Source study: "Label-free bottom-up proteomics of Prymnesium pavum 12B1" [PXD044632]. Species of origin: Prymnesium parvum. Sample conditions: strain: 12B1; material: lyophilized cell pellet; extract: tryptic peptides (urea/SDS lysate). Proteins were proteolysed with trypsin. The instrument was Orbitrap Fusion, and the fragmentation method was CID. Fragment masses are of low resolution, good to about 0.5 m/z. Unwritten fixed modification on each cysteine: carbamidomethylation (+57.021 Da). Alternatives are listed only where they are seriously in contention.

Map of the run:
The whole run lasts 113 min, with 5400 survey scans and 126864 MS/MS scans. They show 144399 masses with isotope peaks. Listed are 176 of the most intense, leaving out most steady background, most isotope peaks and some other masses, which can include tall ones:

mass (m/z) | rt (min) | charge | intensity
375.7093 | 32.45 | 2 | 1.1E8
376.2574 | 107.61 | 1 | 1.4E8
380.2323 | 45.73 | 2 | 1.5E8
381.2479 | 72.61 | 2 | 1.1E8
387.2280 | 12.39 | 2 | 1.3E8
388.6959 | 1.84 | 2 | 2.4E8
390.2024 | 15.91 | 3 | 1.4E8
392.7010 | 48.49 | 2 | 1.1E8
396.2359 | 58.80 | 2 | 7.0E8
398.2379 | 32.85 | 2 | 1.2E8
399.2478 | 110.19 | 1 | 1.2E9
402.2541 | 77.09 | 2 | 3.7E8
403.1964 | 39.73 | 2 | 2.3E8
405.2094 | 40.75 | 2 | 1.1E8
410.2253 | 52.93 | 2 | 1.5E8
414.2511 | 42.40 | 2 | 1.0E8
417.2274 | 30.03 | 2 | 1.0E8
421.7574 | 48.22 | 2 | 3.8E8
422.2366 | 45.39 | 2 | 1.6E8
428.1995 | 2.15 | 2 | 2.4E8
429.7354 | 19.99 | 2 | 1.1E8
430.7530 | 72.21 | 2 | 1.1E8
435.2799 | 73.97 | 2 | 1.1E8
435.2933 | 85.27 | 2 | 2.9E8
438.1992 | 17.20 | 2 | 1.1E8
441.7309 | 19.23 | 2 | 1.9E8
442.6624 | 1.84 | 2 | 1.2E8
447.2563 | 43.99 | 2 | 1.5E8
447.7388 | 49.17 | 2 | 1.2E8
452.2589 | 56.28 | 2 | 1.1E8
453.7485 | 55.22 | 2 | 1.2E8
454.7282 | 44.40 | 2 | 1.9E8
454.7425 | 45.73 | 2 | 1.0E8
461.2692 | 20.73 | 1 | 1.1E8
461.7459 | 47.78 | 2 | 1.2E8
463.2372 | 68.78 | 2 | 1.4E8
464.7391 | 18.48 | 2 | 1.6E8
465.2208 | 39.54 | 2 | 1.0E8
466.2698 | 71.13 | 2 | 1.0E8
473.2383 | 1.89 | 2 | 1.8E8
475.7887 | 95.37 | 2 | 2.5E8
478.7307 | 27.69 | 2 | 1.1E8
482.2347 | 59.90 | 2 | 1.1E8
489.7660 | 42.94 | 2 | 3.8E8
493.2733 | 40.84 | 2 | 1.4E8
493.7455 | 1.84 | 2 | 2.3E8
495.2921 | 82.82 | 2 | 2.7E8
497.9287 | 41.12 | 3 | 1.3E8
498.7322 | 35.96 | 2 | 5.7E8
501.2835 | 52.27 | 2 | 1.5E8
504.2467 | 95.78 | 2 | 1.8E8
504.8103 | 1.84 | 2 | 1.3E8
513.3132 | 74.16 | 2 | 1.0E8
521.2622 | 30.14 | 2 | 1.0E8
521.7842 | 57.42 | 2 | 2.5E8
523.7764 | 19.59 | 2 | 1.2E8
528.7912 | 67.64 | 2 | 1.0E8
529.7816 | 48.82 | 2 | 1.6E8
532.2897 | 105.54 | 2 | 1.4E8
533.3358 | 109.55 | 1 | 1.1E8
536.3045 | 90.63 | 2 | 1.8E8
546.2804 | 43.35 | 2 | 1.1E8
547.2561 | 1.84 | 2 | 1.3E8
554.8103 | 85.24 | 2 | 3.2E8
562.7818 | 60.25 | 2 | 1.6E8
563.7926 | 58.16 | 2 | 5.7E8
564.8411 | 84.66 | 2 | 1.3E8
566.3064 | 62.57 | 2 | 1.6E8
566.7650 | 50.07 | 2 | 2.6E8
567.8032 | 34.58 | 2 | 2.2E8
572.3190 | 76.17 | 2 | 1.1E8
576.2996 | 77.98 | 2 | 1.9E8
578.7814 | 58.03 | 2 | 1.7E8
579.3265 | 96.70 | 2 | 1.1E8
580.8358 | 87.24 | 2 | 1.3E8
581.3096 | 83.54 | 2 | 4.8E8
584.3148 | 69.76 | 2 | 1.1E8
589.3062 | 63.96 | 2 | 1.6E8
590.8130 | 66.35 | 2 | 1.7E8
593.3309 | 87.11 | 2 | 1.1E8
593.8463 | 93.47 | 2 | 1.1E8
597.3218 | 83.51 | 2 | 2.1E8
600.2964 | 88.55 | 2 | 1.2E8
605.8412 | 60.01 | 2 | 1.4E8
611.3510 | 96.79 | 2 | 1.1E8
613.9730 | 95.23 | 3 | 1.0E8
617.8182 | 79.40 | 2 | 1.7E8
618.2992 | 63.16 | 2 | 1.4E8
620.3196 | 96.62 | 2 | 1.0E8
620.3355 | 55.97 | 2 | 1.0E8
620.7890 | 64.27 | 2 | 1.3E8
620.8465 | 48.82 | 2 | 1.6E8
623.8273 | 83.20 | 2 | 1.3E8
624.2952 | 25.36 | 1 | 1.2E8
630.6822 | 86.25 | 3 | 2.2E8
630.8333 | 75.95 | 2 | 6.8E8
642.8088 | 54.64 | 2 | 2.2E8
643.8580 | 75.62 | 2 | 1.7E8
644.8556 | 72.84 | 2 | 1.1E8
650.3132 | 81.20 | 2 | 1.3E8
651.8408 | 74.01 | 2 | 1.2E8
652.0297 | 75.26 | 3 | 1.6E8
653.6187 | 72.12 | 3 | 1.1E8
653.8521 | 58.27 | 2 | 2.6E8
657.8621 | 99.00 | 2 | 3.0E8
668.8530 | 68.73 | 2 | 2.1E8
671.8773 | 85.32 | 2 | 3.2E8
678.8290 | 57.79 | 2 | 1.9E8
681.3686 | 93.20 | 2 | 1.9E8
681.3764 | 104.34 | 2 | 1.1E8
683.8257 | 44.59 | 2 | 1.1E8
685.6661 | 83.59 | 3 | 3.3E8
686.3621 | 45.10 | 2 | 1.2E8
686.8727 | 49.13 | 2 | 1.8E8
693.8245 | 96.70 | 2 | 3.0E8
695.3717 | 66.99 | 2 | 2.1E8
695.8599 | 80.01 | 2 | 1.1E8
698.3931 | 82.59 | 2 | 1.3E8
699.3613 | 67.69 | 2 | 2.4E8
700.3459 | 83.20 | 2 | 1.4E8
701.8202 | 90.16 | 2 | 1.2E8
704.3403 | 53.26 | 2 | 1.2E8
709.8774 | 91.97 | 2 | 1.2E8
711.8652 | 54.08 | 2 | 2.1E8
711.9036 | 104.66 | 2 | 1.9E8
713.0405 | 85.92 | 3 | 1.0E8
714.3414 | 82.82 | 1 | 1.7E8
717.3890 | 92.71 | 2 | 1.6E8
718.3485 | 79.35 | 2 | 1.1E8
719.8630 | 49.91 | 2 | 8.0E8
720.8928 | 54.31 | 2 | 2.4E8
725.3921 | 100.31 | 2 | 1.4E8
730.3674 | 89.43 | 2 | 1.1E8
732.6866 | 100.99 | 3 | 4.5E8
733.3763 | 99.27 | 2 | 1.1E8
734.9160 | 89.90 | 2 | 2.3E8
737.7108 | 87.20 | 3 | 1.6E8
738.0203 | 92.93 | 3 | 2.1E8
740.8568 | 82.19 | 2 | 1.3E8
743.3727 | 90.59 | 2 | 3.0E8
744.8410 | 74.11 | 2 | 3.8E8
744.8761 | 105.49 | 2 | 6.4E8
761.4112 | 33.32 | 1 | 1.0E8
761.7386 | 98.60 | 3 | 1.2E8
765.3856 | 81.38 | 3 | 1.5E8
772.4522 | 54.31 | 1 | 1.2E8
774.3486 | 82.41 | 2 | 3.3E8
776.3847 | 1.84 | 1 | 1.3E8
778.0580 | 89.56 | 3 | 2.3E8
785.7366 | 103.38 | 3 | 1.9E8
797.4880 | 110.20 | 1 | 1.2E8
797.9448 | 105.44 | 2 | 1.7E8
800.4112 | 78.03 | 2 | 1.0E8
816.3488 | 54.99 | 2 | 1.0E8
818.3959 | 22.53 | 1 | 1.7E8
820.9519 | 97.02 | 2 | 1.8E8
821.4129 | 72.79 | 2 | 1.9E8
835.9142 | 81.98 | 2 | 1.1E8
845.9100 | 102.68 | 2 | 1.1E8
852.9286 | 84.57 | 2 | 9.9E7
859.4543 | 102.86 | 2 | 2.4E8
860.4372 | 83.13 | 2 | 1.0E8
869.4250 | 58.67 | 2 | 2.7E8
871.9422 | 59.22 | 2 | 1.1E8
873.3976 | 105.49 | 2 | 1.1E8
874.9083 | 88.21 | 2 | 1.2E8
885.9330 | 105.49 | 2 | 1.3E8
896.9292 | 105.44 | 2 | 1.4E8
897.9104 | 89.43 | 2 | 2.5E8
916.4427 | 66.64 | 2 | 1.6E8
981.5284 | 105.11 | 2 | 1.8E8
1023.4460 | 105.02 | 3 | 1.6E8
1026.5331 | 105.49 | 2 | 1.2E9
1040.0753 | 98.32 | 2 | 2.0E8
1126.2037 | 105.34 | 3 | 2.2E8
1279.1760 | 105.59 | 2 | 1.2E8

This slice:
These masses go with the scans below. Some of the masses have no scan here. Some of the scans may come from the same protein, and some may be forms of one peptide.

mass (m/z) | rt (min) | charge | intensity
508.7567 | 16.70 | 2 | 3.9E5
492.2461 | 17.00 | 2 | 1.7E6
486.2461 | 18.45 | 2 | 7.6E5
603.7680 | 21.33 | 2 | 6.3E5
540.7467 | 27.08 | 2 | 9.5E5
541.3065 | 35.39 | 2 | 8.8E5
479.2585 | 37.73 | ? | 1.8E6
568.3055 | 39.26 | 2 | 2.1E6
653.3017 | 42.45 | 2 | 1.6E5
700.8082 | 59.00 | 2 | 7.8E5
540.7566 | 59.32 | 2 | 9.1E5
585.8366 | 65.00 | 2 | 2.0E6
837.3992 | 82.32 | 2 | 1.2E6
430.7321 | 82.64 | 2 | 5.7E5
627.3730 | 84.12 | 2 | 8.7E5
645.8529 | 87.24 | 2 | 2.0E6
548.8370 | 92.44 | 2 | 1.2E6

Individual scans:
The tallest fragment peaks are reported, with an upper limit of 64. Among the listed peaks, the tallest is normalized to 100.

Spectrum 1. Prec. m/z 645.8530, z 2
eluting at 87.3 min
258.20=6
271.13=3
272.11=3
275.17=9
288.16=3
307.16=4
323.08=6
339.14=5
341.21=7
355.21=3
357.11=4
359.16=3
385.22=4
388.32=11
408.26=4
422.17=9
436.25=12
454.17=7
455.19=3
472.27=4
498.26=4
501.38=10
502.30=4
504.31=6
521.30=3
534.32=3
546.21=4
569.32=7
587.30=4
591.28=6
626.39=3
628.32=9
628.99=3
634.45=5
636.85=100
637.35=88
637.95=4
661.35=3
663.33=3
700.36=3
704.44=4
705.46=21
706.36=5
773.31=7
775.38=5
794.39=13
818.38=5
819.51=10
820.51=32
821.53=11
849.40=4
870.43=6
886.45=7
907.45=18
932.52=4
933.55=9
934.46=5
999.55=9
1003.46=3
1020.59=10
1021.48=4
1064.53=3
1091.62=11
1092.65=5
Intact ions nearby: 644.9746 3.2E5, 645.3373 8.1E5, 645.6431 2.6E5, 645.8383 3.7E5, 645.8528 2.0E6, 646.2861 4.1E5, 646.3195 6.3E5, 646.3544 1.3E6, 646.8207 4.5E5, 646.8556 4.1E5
Assigned peaks:
  258.20 y(2)-NH3
  271.13 b(3)
  275.17 y(2)
  341.21 b(4)-NH3
  388.32 y(3)
  454.17 b(5)-NH3
  501.38 y(4)
  502.30 y(4) iso1
  569.32 b(6)-NH3
  626.39 b(7)-NH3
  636.85 p-H2O++
  705.46 y(6)
  706.36 y(6) iso1
  773.31 b(8)-NH3
  820.51 y(7)
  821.53 y(7) iso1
  886.45 b(9)-NH3
  933.55 y(8)
  934.46 y(8) iso1
  999.55 b(10)-NH3
  1020.59 y(9)
  1021.48 y(9) iso1
  1091.62 y(10)
  1092.65 y(10) iso1
Assignment: QAASLDGFLIQK
Conf.: 99%
Protein: Uncharacterized protein (AB1Y20_016408, A0AB34IF34)

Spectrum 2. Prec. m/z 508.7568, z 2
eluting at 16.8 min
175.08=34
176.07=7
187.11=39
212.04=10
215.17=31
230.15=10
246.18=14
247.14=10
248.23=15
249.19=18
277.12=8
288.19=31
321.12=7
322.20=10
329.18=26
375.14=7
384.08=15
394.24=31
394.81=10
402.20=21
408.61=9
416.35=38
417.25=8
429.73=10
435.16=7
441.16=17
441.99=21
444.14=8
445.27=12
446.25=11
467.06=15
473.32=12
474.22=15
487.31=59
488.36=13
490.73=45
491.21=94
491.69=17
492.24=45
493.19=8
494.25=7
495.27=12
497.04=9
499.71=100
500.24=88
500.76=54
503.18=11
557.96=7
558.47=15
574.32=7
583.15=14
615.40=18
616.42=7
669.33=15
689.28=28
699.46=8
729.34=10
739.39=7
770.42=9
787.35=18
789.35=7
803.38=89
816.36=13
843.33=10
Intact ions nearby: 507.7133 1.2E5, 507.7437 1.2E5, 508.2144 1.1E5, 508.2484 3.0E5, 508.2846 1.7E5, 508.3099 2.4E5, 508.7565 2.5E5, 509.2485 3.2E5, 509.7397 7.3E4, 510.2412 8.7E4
Assigned peaks:
  175.08 y(1)
  288.19 y(2) or b(3)
  402.20 b(4)
  416.35 y(3)
  417.25 y(3) iso1
  441.16 b(5)-H2O
  487.31 y(4)
  488.36 y(4) iso1
  499.71 p-H2O++
  558.47 y(5)
  615.40 y(6)
  616.42 y(6) iso1
  729.34 b(8) or y(7)
  816.36 y(8)
Assignment: EASNGAAQLR
Conf.: 99%
Protein: Uncharacterized protein (AB1Y20_019156, A0AB34JUC1)

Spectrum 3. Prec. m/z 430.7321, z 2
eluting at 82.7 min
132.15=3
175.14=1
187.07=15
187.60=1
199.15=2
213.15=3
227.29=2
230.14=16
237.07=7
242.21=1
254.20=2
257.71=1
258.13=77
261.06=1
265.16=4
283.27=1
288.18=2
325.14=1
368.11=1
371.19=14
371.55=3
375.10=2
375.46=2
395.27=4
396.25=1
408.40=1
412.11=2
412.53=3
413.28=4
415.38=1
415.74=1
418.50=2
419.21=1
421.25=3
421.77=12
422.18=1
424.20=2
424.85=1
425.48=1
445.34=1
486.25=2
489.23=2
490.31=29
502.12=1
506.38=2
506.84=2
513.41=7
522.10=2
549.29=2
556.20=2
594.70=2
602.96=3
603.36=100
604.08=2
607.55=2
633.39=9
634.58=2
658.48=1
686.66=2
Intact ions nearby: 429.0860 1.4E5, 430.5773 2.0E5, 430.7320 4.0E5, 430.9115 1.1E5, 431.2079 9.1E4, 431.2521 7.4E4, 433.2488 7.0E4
Assigned peaks:
  230.14 a(2)
  258.13 b(2)
  371.19 b(3)
  395.27 y(6)++
  421.77 p-H2O++
  490.31 y(4)
  603.36 y(5)
Assignment: AWLDSLR
Conf.: 95%
Protein: Uncharacterized protein (AB1Y20_019156, A0AB34JUC1)

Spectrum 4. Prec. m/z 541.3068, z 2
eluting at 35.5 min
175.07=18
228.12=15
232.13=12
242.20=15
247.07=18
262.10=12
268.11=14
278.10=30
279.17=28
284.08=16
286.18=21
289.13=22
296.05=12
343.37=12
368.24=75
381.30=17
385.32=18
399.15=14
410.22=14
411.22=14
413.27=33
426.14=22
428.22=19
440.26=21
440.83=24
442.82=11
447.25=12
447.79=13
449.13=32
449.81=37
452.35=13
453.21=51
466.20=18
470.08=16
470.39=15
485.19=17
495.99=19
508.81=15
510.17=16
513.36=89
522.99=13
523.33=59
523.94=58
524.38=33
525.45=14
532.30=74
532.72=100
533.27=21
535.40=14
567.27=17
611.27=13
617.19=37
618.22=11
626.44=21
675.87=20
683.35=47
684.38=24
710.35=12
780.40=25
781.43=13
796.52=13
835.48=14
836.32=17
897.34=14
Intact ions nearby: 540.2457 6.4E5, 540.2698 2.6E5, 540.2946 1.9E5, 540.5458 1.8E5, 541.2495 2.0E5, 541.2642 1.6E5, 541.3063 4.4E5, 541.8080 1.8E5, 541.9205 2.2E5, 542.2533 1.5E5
Assigned peaks:
  175.07 y(1)
  268.11 b(3)-H2O
  286.18 b(3)
  289.13 y(2)
  381.30 b(4)-H2O
  399.15 b(4)
  426.14 y(3)
  449.13 y(8)++
  513.36 y(4)
  532.72 p-H2O++
  626.44 y(5)
  683.35 y(6)
  684.38 y(6) iso1
  796.52 y(7)
  897.34 y(8)
Assignment: LATLGLSHNR
Conf.: 99%
Protein: Uncharacterized protein (AB1Y20_016408, A0AB34IF34)

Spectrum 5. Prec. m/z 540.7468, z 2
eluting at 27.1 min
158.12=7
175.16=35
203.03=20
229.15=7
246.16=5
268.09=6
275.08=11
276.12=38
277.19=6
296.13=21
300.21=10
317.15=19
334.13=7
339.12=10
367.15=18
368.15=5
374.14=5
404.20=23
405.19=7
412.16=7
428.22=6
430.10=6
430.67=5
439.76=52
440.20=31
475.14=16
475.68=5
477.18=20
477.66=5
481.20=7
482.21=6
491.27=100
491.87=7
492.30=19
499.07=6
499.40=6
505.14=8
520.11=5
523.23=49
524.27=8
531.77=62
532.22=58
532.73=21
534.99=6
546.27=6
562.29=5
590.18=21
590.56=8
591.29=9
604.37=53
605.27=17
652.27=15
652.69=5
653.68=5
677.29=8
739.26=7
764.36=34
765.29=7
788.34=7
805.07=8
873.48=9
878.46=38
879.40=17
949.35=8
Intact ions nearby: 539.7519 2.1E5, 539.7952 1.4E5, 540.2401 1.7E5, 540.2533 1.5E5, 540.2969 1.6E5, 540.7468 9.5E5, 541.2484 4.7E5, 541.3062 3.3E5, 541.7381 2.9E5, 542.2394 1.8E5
Assigned peaks:
  158.12 y(1)-NH3
  175.16 y(1)
  203.03 b(2)
  246.16 y(4)++
  276.12 y(2)
  300.21 b(3)-NH3
  317.15 b(3)
  404.20 y(3)
  405.19 y(3) iso1
  439.76 y(7)++
  477.18 b(4)
  491.27 y(4)
  531.77 p-H2O++
  562.29 a(5)
  590.18 b(5)
  604.37 y(5)
  605.27 y(5) iso1
  677.29 b(6)
  764.36 y(6)
  765.29 y(6) iso1
  788.34 b(7)-NH3
  878.46 y(7)
  879.40 y(7) iso1
Assignment: MANCLSQTR
Conf.: 99%
Protein: Uncharacterized protein (AB1Y20_016408, A0AB34IF34)

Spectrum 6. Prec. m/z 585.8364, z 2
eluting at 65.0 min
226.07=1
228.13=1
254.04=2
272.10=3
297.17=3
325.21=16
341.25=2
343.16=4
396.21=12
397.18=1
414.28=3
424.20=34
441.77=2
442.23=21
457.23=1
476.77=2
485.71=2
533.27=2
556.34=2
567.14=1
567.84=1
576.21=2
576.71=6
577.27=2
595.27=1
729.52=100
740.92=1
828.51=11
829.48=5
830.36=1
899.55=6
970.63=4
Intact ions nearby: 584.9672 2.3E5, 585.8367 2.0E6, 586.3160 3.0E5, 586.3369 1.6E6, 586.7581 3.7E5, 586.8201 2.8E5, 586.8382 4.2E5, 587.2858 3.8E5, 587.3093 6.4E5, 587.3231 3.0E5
Assigned peaks:
  254.04 b(3)-H2O
  272.10 b(3)
  325.21 b(4)-H2O
  343.16 b(4)
  414.28 a(5)
  424.20 b(5)-H2O
  442.23 b(5)
  576.71 p-H2O++
  729.52 y(7)
  828.51 y(8)
  829.48 y(8) iso1
  899.55 y(9)
  970.63 y(10)
Assignment: EAAAVPVSVLSK
Conf.: 90%
Protein: Uncharacterized protein (AB1Y20_016408, A0AB34IF34)

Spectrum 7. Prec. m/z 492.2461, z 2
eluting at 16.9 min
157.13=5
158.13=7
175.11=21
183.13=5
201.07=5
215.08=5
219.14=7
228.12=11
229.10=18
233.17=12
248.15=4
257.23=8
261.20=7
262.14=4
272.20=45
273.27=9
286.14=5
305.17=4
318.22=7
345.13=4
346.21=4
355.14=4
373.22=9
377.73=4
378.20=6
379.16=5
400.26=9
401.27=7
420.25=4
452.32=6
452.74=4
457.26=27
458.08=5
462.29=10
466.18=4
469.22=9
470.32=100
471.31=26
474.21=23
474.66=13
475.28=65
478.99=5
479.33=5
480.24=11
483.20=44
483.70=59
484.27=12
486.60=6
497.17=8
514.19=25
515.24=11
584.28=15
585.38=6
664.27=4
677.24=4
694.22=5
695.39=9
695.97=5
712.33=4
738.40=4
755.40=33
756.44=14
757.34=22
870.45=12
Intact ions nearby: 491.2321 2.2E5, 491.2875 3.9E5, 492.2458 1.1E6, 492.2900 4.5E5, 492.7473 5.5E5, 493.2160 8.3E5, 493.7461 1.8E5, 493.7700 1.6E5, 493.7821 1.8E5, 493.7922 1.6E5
Assigned peaks:
  157.13 y(1)-H2O
  158.13 y(1)-NH3
  175.11 y(1)
  201.07 a(2)
  229.10 b(2)
  272.20 y(2)
  286.14 b(3)
  355.14 y(3)-H2O
  373.22 y(3)
  378.20 y(7)++
  400.26 b(4)
  452.32 y(4)-H2O
  470.32 y(4)
  471.31 y(4) iso1
  483.70 p-H2O++
  497.17 b(5)-NH3
  514.19 b(5)
  515.24 b(5) iso1
  584.28 y(5)
  585.38 y(5) iso1
  695.39 b(7)-NH3
  712.33 b(7)
  738.40 y(7)-NH3
  755.40 y(7)
  756.44 y(7) iso1
  870.45 y(8)
Assignment: LDGNNPTPR
Conf.: 99%
Protein: Uncharacterized protein (AB1Y20_016408, A0AB34IF34)

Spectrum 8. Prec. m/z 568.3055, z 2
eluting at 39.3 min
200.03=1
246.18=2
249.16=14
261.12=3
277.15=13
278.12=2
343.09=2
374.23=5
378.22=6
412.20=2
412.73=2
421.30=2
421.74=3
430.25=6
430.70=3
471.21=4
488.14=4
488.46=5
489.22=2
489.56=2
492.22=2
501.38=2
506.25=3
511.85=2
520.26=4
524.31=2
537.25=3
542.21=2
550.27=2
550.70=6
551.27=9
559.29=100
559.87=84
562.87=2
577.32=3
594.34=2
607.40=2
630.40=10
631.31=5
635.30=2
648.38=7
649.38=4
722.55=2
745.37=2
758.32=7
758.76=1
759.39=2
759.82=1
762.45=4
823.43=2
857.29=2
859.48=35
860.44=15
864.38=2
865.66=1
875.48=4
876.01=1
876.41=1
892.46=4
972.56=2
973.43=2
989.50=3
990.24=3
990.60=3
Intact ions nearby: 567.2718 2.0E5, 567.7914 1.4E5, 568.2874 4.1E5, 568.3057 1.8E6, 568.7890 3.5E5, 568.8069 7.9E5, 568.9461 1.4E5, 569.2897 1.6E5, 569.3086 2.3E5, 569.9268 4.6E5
Assigned peaks:
  249.16 a(2)
  261.12 y(2)
  277.15 b(2)
  374.23 y(3)
  378.22 b(3)
  430.25 y(8)++
  471.21 y(4)-NH3
  506.25 b(4)
  511.85 y(9)++
  542.21 y(5)-NH3
  577.32 b(5)
  630.40 y(6)
  648.38 b(6)
  762.45 b(7)
  859.48 y(8)
  860.44 y(8) iso1
  875.48 b(8)
  989.50 b(9)
Assignment: LYTQAANLNK
Conf.: 99%
Protein: Uncharacterized protein (AB1Y20_016408, A0AB34IF34)

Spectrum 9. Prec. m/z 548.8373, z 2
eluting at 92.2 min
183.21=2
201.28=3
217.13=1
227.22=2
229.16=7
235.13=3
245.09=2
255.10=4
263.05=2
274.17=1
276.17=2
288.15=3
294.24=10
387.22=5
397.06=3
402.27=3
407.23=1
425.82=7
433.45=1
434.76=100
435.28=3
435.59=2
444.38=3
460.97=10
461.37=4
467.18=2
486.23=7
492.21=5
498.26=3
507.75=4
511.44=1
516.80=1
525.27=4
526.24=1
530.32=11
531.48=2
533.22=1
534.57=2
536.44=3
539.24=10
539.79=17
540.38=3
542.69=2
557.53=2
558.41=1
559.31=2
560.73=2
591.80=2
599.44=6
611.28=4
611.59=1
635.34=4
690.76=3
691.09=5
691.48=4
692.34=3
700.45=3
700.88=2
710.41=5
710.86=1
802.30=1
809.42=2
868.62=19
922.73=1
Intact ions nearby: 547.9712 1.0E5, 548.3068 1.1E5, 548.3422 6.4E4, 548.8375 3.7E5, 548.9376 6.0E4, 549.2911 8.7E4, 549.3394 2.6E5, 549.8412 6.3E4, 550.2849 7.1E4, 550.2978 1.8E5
Assigned peaks:
  229.16 b(2)
  288.15 y(2)
  387.22 y(3)
  434.76 y(8)++
  486.23 y(4)
  498.26 b(5)
  539.79 p-H2O++
  599.44 y(5)
  611.28 b(6)
  700.45 y(6)
  710.41 b(7)
  809.42 b(8)
  868.62 y(8)
Assignment: LDPATLVVLR
Conf.: 99%
Protein: Uncharacterized protein (AB1Y20_016408, A0AB34IF34)

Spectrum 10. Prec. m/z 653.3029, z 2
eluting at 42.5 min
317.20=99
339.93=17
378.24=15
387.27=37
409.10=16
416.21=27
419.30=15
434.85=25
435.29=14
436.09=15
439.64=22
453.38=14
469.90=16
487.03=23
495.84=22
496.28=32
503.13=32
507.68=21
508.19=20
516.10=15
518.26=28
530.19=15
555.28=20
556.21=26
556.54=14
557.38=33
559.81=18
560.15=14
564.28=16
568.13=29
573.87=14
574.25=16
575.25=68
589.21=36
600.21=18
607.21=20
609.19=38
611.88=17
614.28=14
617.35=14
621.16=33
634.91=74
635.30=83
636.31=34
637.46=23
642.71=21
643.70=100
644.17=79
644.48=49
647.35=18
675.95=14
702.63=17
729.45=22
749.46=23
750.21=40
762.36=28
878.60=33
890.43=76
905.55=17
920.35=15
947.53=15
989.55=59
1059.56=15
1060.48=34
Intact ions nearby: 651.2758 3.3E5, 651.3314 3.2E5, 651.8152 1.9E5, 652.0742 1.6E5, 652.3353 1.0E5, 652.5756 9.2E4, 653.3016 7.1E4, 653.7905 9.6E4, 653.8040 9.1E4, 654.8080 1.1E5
Assigned peaks:
  317.20 y(3)
  416.21 b(4) or y(4)
  575.25 y(10)++
  644.17 p-H2O++
  647.35 y(6)
  762.36 y(7)
  890.43 y(8)
  989.55 y(9)
  1060.48 b(10)
Assignment: GVCVQDCAVAAR
Conf.: 99%
Protein: Uncharacterized protein (AB1Y20_019156, A0AB34JUC1)

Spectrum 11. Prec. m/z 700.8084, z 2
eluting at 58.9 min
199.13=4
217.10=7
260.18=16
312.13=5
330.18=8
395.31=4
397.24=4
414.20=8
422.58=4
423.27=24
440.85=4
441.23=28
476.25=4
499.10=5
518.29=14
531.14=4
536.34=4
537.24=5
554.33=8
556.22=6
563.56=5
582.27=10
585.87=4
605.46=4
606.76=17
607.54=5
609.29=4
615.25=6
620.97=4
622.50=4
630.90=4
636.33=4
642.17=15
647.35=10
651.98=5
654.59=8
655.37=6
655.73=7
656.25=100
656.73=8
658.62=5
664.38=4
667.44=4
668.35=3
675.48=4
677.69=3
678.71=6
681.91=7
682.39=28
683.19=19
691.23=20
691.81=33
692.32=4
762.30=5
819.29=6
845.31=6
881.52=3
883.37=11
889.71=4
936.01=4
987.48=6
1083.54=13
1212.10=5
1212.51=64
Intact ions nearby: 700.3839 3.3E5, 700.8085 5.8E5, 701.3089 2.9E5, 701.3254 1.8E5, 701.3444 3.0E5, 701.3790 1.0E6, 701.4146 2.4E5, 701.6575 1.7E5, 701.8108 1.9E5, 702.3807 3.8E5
Assigned peaks:
  397.24 b(4)-NH3
  414.20 b(4)
  518.29 y(5)
  554.33 a(6)
  582.27 b(6)
  647.35 y(6)
  691.81 p-H2O++
  819.29 y(8)
  883.37 b(9)
  987.48 y(10)
  1083.54 b(11)
  1212.51 b(12)
Assignment: LANDPADGEAEEVA
Conf.: 90%
Protein: Uncharacterized protein (AB1Y20_016408, A0AB34IF34)

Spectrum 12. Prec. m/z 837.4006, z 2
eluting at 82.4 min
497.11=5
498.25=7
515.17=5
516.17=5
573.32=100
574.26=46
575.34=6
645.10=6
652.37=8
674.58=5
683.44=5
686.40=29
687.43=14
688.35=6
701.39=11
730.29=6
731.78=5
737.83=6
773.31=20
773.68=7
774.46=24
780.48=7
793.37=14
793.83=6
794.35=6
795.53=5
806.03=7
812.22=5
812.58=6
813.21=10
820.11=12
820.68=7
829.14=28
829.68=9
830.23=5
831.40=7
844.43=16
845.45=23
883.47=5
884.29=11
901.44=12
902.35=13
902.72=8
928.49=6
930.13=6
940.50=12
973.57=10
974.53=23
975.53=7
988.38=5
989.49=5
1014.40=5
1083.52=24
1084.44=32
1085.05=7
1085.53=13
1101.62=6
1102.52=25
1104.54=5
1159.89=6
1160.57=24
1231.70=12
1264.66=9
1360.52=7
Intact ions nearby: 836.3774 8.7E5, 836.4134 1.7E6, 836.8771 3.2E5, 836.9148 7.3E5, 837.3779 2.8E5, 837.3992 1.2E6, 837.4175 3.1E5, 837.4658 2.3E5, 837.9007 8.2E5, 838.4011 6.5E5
Assigned peaks:
  498.25 b(5)-NH3
  515.17 b(5)
  573.32 y(5)
  574.26 y(5) iso1
  683.44 b(6)-H2O
  686.40 y(6)
  687.43 y(6) iso1
  701.39 b(6)
  773.31 y(7)
  844.43 y(8)
  883.47 b(8)-H2O
  901.44 b(8)
  973.57 y(9)
  988.38 b(9)
  1083.52 b(10)-H2O
  1084.44 b(10)-NH3
  1101.62 b(10)
Assignment: SQVEAWEASLPAEEK
Conf.: 99%
Protein: Uncharacterized protein (AB1Y20_016408, A0AB34IF34)

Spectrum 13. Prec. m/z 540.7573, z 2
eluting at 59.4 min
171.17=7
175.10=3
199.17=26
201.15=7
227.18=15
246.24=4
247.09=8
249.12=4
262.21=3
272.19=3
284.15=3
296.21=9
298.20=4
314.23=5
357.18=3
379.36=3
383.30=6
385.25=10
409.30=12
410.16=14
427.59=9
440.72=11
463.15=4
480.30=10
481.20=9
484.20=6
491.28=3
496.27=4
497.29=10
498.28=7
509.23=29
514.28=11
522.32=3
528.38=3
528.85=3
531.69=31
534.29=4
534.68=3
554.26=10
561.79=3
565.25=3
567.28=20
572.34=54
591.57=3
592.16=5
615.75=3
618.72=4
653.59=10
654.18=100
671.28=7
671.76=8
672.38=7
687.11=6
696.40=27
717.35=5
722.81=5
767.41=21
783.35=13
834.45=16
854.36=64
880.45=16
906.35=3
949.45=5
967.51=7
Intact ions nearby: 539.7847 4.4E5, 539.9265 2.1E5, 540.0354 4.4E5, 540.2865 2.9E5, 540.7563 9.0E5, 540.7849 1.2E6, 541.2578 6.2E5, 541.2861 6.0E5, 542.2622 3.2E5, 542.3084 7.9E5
Assigned peaks:
  175.10 y(1)
  199.17 a(2)
  227.18 b(2)
  298.20 b(3)
  379.36 y(3)
  409.30 b(4)-H2O
  427.59 y(7)++
  484.20 y(8)++
  531.69 p-H2O++
  654.18 y(5)
  783.35 y(6)
  854.36 y(7)
  906.35 b(8)
  949.45 y(8)-H2O
  967.51 y(8)
Assignment: LLAECDGFR
Conf.: 99%
Protein: Uncharacterized protein (AB1Y20_016408, A0AB34IF34)

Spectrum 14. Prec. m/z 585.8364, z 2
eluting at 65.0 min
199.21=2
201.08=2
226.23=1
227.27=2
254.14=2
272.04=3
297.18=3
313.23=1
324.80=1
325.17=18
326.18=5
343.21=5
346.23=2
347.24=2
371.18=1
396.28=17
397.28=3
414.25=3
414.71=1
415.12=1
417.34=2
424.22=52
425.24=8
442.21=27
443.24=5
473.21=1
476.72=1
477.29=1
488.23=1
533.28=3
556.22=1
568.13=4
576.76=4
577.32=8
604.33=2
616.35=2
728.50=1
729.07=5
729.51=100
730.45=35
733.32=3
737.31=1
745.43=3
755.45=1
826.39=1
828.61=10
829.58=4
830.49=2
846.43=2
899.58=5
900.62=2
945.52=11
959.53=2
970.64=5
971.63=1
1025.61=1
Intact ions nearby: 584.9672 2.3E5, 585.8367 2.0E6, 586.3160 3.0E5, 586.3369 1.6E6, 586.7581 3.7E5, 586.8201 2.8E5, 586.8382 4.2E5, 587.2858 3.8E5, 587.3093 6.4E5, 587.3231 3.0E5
The same precursor as scan 6 and at about the same time. The peaks in common include that scan's b(3), b(4), b(5), y(7), y(8), y(9) and y(10).
Assigned peaks:
  254.14 b(3)-H2O
  272.04 b(3)
  325.17 b(4)-H2O
  343.21 b(4)
  414.25 a(5)
  424.22 b(5)-H2O
  442.21 b(5)
  443.24 b(5) iso1
  533.28 y(5)
  576.76 p-H2O++
  729.51 y(7)
  730.45 y(7) iso1
  828.61 y(8)
  829.58 y(8) iso1
  899.58 y(9)
  900.62 y(9) iso1
  970.64 y(10)
  971.63 y(10) iso1
Assignment: EAAAVPVSVLSK
Conf.: 99%
Protein: Uncharacterized protein (AB1Y20_016408, A0AB34IF34)

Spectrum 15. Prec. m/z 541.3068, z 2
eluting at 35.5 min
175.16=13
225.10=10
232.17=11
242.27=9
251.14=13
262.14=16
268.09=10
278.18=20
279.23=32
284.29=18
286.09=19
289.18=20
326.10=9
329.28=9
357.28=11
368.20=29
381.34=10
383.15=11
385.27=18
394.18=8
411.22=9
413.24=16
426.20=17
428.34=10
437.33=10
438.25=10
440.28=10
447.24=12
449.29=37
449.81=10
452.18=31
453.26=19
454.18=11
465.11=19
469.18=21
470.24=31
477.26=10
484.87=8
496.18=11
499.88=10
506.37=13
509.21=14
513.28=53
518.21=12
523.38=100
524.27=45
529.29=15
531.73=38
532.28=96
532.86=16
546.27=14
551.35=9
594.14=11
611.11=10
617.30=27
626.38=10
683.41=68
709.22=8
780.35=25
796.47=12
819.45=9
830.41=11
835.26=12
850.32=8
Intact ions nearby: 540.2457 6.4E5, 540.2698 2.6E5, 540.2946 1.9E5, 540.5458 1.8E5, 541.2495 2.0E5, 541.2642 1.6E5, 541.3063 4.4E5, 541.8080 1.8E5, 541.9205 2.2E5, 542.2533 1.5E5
Same precursor as scan 4 and at about the same time. Shared peaks include that scan's y(1), y(2), y(3), y(4), y(5), y(6), y(7) and y(8)++.
Assigned peaks:
  175.16 y(1)
  268.09 b(3)-H2O
  286.09 b(3)
  289.18 y(2)
  381.34 b(4)-H2O
  426.20 y(3)
  438.25 b(5)-H2O
  449.29 y(8)++
  484.87 y(9)++
  513.28 y(4)
  532.28 p-H2O++
  551.35 b(6)-H2O
  626.38 y(5)
  683.41 y(6)
  796.47 y(7)
Assignment: LATLGLSHNR
Conf.: 99%
Protein: Uncharacterized protein (AB1Y20_016408, A0AB34IF34)

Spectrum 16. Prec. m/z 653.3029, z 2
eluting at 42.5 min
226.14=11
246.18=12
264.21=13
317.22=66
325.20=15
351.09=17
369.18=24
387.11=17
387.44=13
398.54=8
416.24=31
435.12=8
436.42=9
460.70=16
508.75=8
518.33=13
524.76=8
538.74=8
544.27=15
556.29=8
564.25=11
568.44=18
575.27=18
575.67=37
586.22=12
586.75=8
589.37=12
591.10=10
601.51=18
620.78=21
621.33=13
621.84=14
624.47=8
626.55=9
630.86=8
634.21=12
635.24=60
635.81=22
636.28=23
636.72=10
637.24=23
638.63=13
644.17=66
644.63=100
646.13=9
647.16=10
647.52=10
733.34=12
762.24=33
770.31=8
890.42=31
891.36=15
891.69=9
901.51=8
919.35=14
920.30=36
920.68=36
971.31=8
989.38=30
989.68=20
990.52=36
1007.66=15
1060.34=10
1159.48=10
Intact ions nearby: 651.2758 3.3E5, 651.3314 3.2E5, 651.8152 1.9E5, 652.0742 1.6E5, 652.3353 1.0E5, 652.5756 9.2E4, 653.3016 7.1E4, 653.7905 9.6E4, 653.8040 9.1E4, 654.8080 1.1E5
Same precursor as scan 10 and at about the same time. The peaks in common include scan 10's b(10), y(6), y(7), y(8) and y(10)++.
Assigned peaks:
  246.18 y(2)
  317.22 y(3) or b(3)
  416.24 y(4) or b(4)
  544.27 b(5)
  575.67 y(10)++
  644.63 p-H2O++
  647.52 y(6)
  762.24 y(7)
  890.42 y(8)
  891.36 y(8) iso1
  989.38 y(9) or b(9)
  1060.34 b(10)
Assignment: GVCVQDCAVAAR
Conf.: 99%
Protein: Uncharacterized protein (AB1Y20_019156, A0AB34JUC1)

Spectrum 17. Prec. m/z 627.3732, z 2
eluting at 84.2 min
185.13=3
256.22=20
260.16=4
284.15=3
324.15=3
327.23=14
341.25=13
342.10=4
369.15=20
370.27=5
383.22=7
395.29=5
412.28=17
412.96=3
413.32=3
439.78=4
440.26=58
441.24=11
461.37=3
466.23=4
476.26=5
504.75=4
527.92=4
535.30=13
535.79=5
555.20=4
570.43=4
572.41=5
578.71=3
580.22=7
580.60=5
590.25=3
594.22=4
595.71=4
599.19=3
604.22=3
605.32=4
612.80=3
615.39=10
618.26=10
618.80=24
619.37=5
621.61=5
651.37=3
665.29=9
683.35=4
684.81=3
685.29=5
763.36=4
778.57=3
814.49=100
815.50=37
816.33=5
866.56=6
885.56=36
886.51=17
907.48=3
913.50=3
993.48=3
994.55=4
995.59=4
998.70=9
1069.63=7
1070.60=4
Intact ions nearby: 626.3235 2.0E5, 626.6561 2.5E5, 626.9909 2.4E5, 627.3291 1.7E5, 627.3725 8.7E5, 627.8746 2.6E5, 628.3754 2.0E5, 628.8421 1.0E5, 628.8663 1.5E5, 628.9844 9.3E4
Assigned peaks:
  185.13 b(2)
  256.22 b(3)
  260.16 y(2)
  341.25 a(4)
  369.15 b(4)
  370.27 b(4) iso1
  412.28 a(5)
  440.26 b(5)
  441.24 b(5) iso1
  476.26 y(4)
  535.30 y(10)++
  604.22 y(5)
  618.26 p-H2O++
  778.57 b(8)
  814.49 y(7)
  815.50 y(7) iso1
  885.56 y(8)
  886.51 y(8) iso1
  994.55 b(10)
  998.70 y(9)
  1069.63 y(10)
  1070.60 y(10) iso1
Assignment: LAALAPLQTDLK
Conf.: 99%
Protein: Uncharacterized protein (AB1Y20_019156, A0AB34JUC1)

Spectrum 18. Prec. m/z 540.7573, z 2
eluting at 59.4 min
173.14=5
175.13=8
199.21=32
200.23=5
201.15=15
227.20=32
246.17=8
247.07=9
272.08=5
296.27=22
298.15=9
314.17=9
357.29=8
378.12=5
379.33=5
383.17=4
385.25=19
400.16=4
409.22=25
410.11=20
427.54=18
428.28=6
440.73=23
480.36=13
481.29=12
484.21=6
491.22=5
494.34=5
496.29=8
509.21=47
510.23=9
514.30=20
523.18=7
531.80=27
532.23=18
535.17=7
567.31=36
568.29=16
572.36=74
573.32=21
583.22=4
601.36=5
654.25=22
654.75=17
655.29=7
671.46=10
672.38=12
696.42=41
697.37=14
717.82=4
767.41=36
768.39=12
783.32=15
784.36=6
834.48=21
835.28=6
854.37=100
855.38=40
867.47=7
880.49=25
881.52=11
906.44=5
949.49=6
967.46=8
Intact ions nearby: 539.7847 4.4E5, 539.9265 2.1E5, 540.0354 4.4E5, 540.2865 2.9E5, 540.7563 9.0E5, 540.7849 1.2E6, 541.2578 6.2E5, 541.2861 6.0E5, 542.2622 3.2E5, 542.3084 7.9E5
Same precursor as scan 13 and at about the same time. The peaks in common include that scan's b(3), b(8), y(1), y(5), y(6), y(7), y(8) and y(8)++.
Assigned peaks:
  175.13 y(1)
  199.21 a(2)
  227.20 b(2)
  298.15 b(3)
  383.17 y(6)-H2O++
  409.22 b(4)-H2O
  484.21 y(8)++
  494.34 y(4)
  531.80 p-H2O++
  654.25 y(5)
  783.32 y(6)
  784.36 y(6) iso1
  854.37 y(7)
  855.38 y(7) iso1
  906.44 b(8)
  949.49 y(8)-H2O
  967.46 y(8)
Assignment: LLAECDGFR
Conf.: 99%
Protein: Uncharacterized protein (AB1Y20_016408, A0AB34IF34)

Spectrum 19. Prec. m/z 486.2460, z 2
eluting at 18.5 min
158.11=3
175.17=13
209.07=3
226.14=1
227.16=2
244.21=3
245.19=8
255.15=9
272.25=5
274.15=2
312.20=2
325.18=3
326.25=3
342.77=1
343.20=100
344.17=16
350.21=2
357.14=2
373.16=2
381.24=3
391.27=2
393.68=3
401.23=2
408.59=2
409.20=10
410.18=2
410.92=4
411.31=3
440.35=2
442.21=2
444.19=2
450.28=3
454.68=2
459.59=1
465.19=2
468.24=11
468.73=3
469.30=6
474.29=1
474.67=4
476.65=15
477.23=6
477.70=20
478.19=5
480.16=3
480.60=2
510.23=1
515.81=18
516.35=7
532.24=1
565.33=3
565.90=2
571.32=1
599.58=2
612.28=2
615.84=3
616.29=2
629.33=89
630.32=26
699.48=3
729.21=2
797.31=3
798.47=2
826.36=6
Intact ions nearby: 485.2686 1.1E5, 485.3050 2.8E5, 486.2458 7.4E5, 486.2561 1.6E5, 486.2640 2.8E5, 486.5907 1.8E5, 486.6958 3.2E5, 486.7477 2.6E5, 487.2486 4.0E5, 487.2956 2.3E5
Assigned peaks:
  158.11 y(1)-NH3
  175.17 y(1)
  244.21 a(2)
  255.15 b(2)-NH3
  272.25 b(2)
  325.18 y(3)-H2O
  343.20 y(3)
  373.16 a(3)
  401.23 b(3)
  629.33 b(5)
  630.32 b(5) iso1
Assignment: RDELDPAR
Conf.: 75%
Protein: Uncharacterized protein (AB1Y20_016408, A0AB34IF34), if the peptide is right

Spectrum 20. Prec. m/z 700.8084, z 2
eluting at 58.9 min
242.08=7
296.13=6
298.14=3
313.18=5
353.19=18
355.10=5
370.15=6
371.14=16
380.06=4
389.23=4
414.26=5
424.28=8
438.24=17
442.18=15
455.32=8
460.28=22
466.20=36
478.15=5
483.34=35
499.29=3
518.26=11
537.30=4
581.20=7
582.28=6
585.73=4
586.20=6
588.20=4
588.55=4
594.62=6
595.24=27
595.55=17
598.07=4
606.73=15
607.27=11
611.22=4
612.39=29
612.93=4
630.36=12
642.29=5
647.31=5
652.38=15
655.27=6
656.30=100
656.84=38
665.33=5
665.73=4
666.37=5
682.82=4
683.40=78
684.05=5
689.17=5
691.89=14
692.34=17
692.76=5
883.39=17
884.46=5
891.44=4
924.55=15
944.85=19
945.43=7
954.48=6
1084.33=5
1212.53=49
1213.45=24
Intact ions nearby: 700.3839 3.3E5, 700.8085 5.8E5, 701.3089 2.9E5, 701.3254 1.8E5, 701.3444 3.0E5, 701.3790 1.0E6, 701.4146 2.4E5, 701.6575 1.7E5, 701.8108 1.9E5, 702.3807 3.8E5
Same precursor as scan 11 and at about the same time. The peaks in common include scan 11's b(4), b(9), b(12), y(5) and y(6).
Assigned peaks:
  414.26 b(4)
  483.34 a(5)
  518.26 y(5)
  647.31 y(6)
  691.89 p-H2O++
  883.39 b(9)
  884.46 b(9) iso1
  954.48 b(10)
  1084.33 y(11)-H2O
  1212.53 b(12)
  1213.45 b(12) iso1
Assignment: LANDPADGEAEEVA
Conf.: 90%
Protein: Uncharacterized protein (AB1Y20_016408, A0AB34IF34)

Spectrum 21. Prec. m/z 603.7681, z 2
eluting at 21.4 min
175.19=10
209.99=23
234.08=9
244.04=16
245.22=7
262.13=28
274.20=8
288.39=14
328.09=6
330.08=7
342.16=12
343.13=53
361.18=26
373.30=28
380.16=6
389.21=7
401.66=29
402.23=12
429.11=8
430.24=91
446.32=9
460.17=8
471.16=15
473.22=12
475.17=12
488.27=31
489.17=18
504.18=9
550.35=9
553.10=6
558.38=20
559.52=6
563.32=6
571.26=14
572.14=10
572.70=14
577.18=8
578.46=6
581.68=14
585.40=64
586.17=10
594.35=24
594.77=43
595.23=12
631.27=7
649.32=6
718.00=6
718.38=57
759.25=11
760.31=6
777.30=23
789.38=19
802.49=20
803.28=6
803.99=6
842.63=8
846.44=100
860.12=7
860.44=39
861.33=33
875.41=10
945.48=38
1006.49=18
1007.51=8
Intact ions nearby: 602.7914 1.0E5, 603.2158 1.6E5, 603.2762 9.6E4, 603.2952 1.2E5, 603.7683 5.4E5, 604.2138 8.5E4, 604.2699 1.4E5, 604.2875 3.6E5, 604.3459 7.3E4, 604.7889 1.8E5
Assigned peaks:
  175.19 y(1)
  234.08 a(2)
  244.04 b(2)-H2O
  262.13 b(2)
  343.13 b(3)-H2O
  361.18 b(3)
  430.24 y(4)
  471.16 b(5)-H2O
  473.22 y(9)++
  558.38 y(5)
  559.52 y(5) iso1
  594.77 p-H2O++
  631.27 b(6)-H2O
  649.32 b(6)
  718.38 y(6)
  759.25 b(7)-H2O
  777.30 b(7)
  789.38 y(7)
  846.44 y(8)
  945.48 y(9)
Assignment: CTVGACQPSAR
Conf.: 99%
Protein: H(+)-exporting diphosphatase (AB1Y20_008172, A0AB34ITG5)

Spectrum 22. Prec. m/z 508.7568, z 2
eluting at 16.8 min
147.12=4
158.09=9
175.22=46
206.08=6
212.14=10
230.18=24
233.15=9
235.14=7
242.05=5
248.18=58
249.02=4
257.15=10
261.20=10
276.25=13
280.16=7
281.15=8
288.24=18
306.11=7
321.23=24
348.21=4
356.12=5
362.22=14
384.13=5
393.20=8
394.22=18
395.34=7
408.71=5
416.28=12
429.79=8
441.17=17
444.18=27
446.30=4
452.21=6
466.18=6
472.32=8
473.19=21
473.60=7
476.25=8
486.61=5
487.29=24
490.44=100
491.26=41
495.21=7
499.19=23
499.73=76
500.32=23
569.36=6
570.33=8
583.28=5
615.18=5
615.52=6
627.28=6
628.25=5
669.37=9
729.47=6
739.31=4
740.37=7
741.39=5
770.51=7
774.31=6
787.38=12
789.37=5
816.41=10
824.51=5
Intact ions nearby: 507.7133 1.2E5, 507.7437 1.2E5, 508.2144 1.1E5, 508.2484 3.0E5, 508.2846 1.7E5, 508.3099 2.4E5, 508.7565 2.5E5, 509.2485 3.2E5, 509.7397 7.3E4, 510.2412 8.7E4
The same precursor as scan 2 and at about the same time. The peaks in common include scan 2's y(1), y(3), y(4), y(6) and y(8).
Assigned peaks:
  158.09 y(1)-NH3
  175.22 y(1)
  288.24 y(2) or b(3)
  384.13 b(4)-H2O
  408.71 y(8)++
  416.28 y(3)
  441.17 b(5)-H2O
  444.18 y(9)++
  487.29 y(4)
  499.73 p-H2O++
  583.28 b(7)-H2O
  615.52 y(6)
  816.41 y(8)
  824.51 b(9)-H2O
Assignment: EASNGAAQLR
Conf.: 99%
Protein: Uncharacterized protein (AB1Y20_019156, A0AB34JUC1)

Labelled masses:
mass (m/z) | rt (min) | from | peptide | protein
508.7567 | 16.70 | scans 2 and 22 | EASNGAAQLR | Uncharacterized protein (A0AB34JUC1)
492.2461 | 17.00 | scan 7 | LDGNNPTPR | Uncharacterized protein (A0AB34IF34)
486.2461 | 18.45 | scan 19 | RDELDPAR (uncertain) | Uncharacterized protein (A0AB34IF34), if the peptide is right
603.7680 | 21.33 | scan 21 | CTVGACQPSAR | H(+)-exporting diphosphatase (A0AB34ITG5)
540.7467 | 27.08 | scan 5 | MANCLSQTR | Uncharacterized protein (A0AB34IF34)
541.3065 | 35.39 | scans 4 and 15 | LATLGLSHNR | Uncharacterized protein (A0AB34IF34)
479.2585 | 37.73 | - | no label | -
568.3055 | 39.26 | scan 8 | LYTQAANLNK | Uncharacterized protein (A0AB34IF34)
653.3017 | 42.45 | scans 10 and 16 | GVCVQDCAVAAR | Uncharacterized protein (A0AB34JUC1)
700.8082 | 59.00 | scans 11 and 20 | LANDPADGEAEEVA | Uncharacterized protein (A0AB34IF34)
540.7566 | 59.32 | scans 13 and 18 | LLAECDGFR | Uncharacterized protein (A0AB34IF34)
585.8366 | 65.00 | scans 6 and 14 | EAAAVPVSVLSK | Uncharacterized protein (A0AB34IF34)
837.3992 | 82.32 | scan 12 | SQVEAWEASLPAEEK | Uncharacterized protein (A0AB34IF34)
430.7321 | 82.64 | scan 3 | AWLDSLR | Uncharacterized protein (A0AB34JUC1)
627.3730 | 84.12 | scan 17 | LAALAPLQTDLK | Uncharacterized protein (A0AB34JUC1)
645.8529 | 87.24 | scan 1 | QAASLDGFLIQK | Uncharacterized protein (A0AB34IF34)
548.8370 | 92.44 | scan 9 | LDPATLVVLR | Uncharacterized protein (A0AB34IF34)

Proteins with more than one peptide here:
- Scans 1, 4, 5, 6, 7, 8, 9, 11, 12, 13, 14, 15, 18 and 20: 10 peptides of Uncharacterized protein (AB1Y20_016408, A0AB34IF34). These scans cover residues 224-232, 448-457, 625-646, 714-725, 885-894, 963-971, 980-988, 1072-1086 and 1107-1120 of its 1120 residues. Scan 19 may belong here too.
- Scans 2, 3, 10, 16, 17 and 22: 4 peptides of Uncharacterized protein (AB1Y20_019156, A0AB34JUC1). These scans cover residues 32-43, 274-280, 468-477 and 688-699 of its 1278 residues.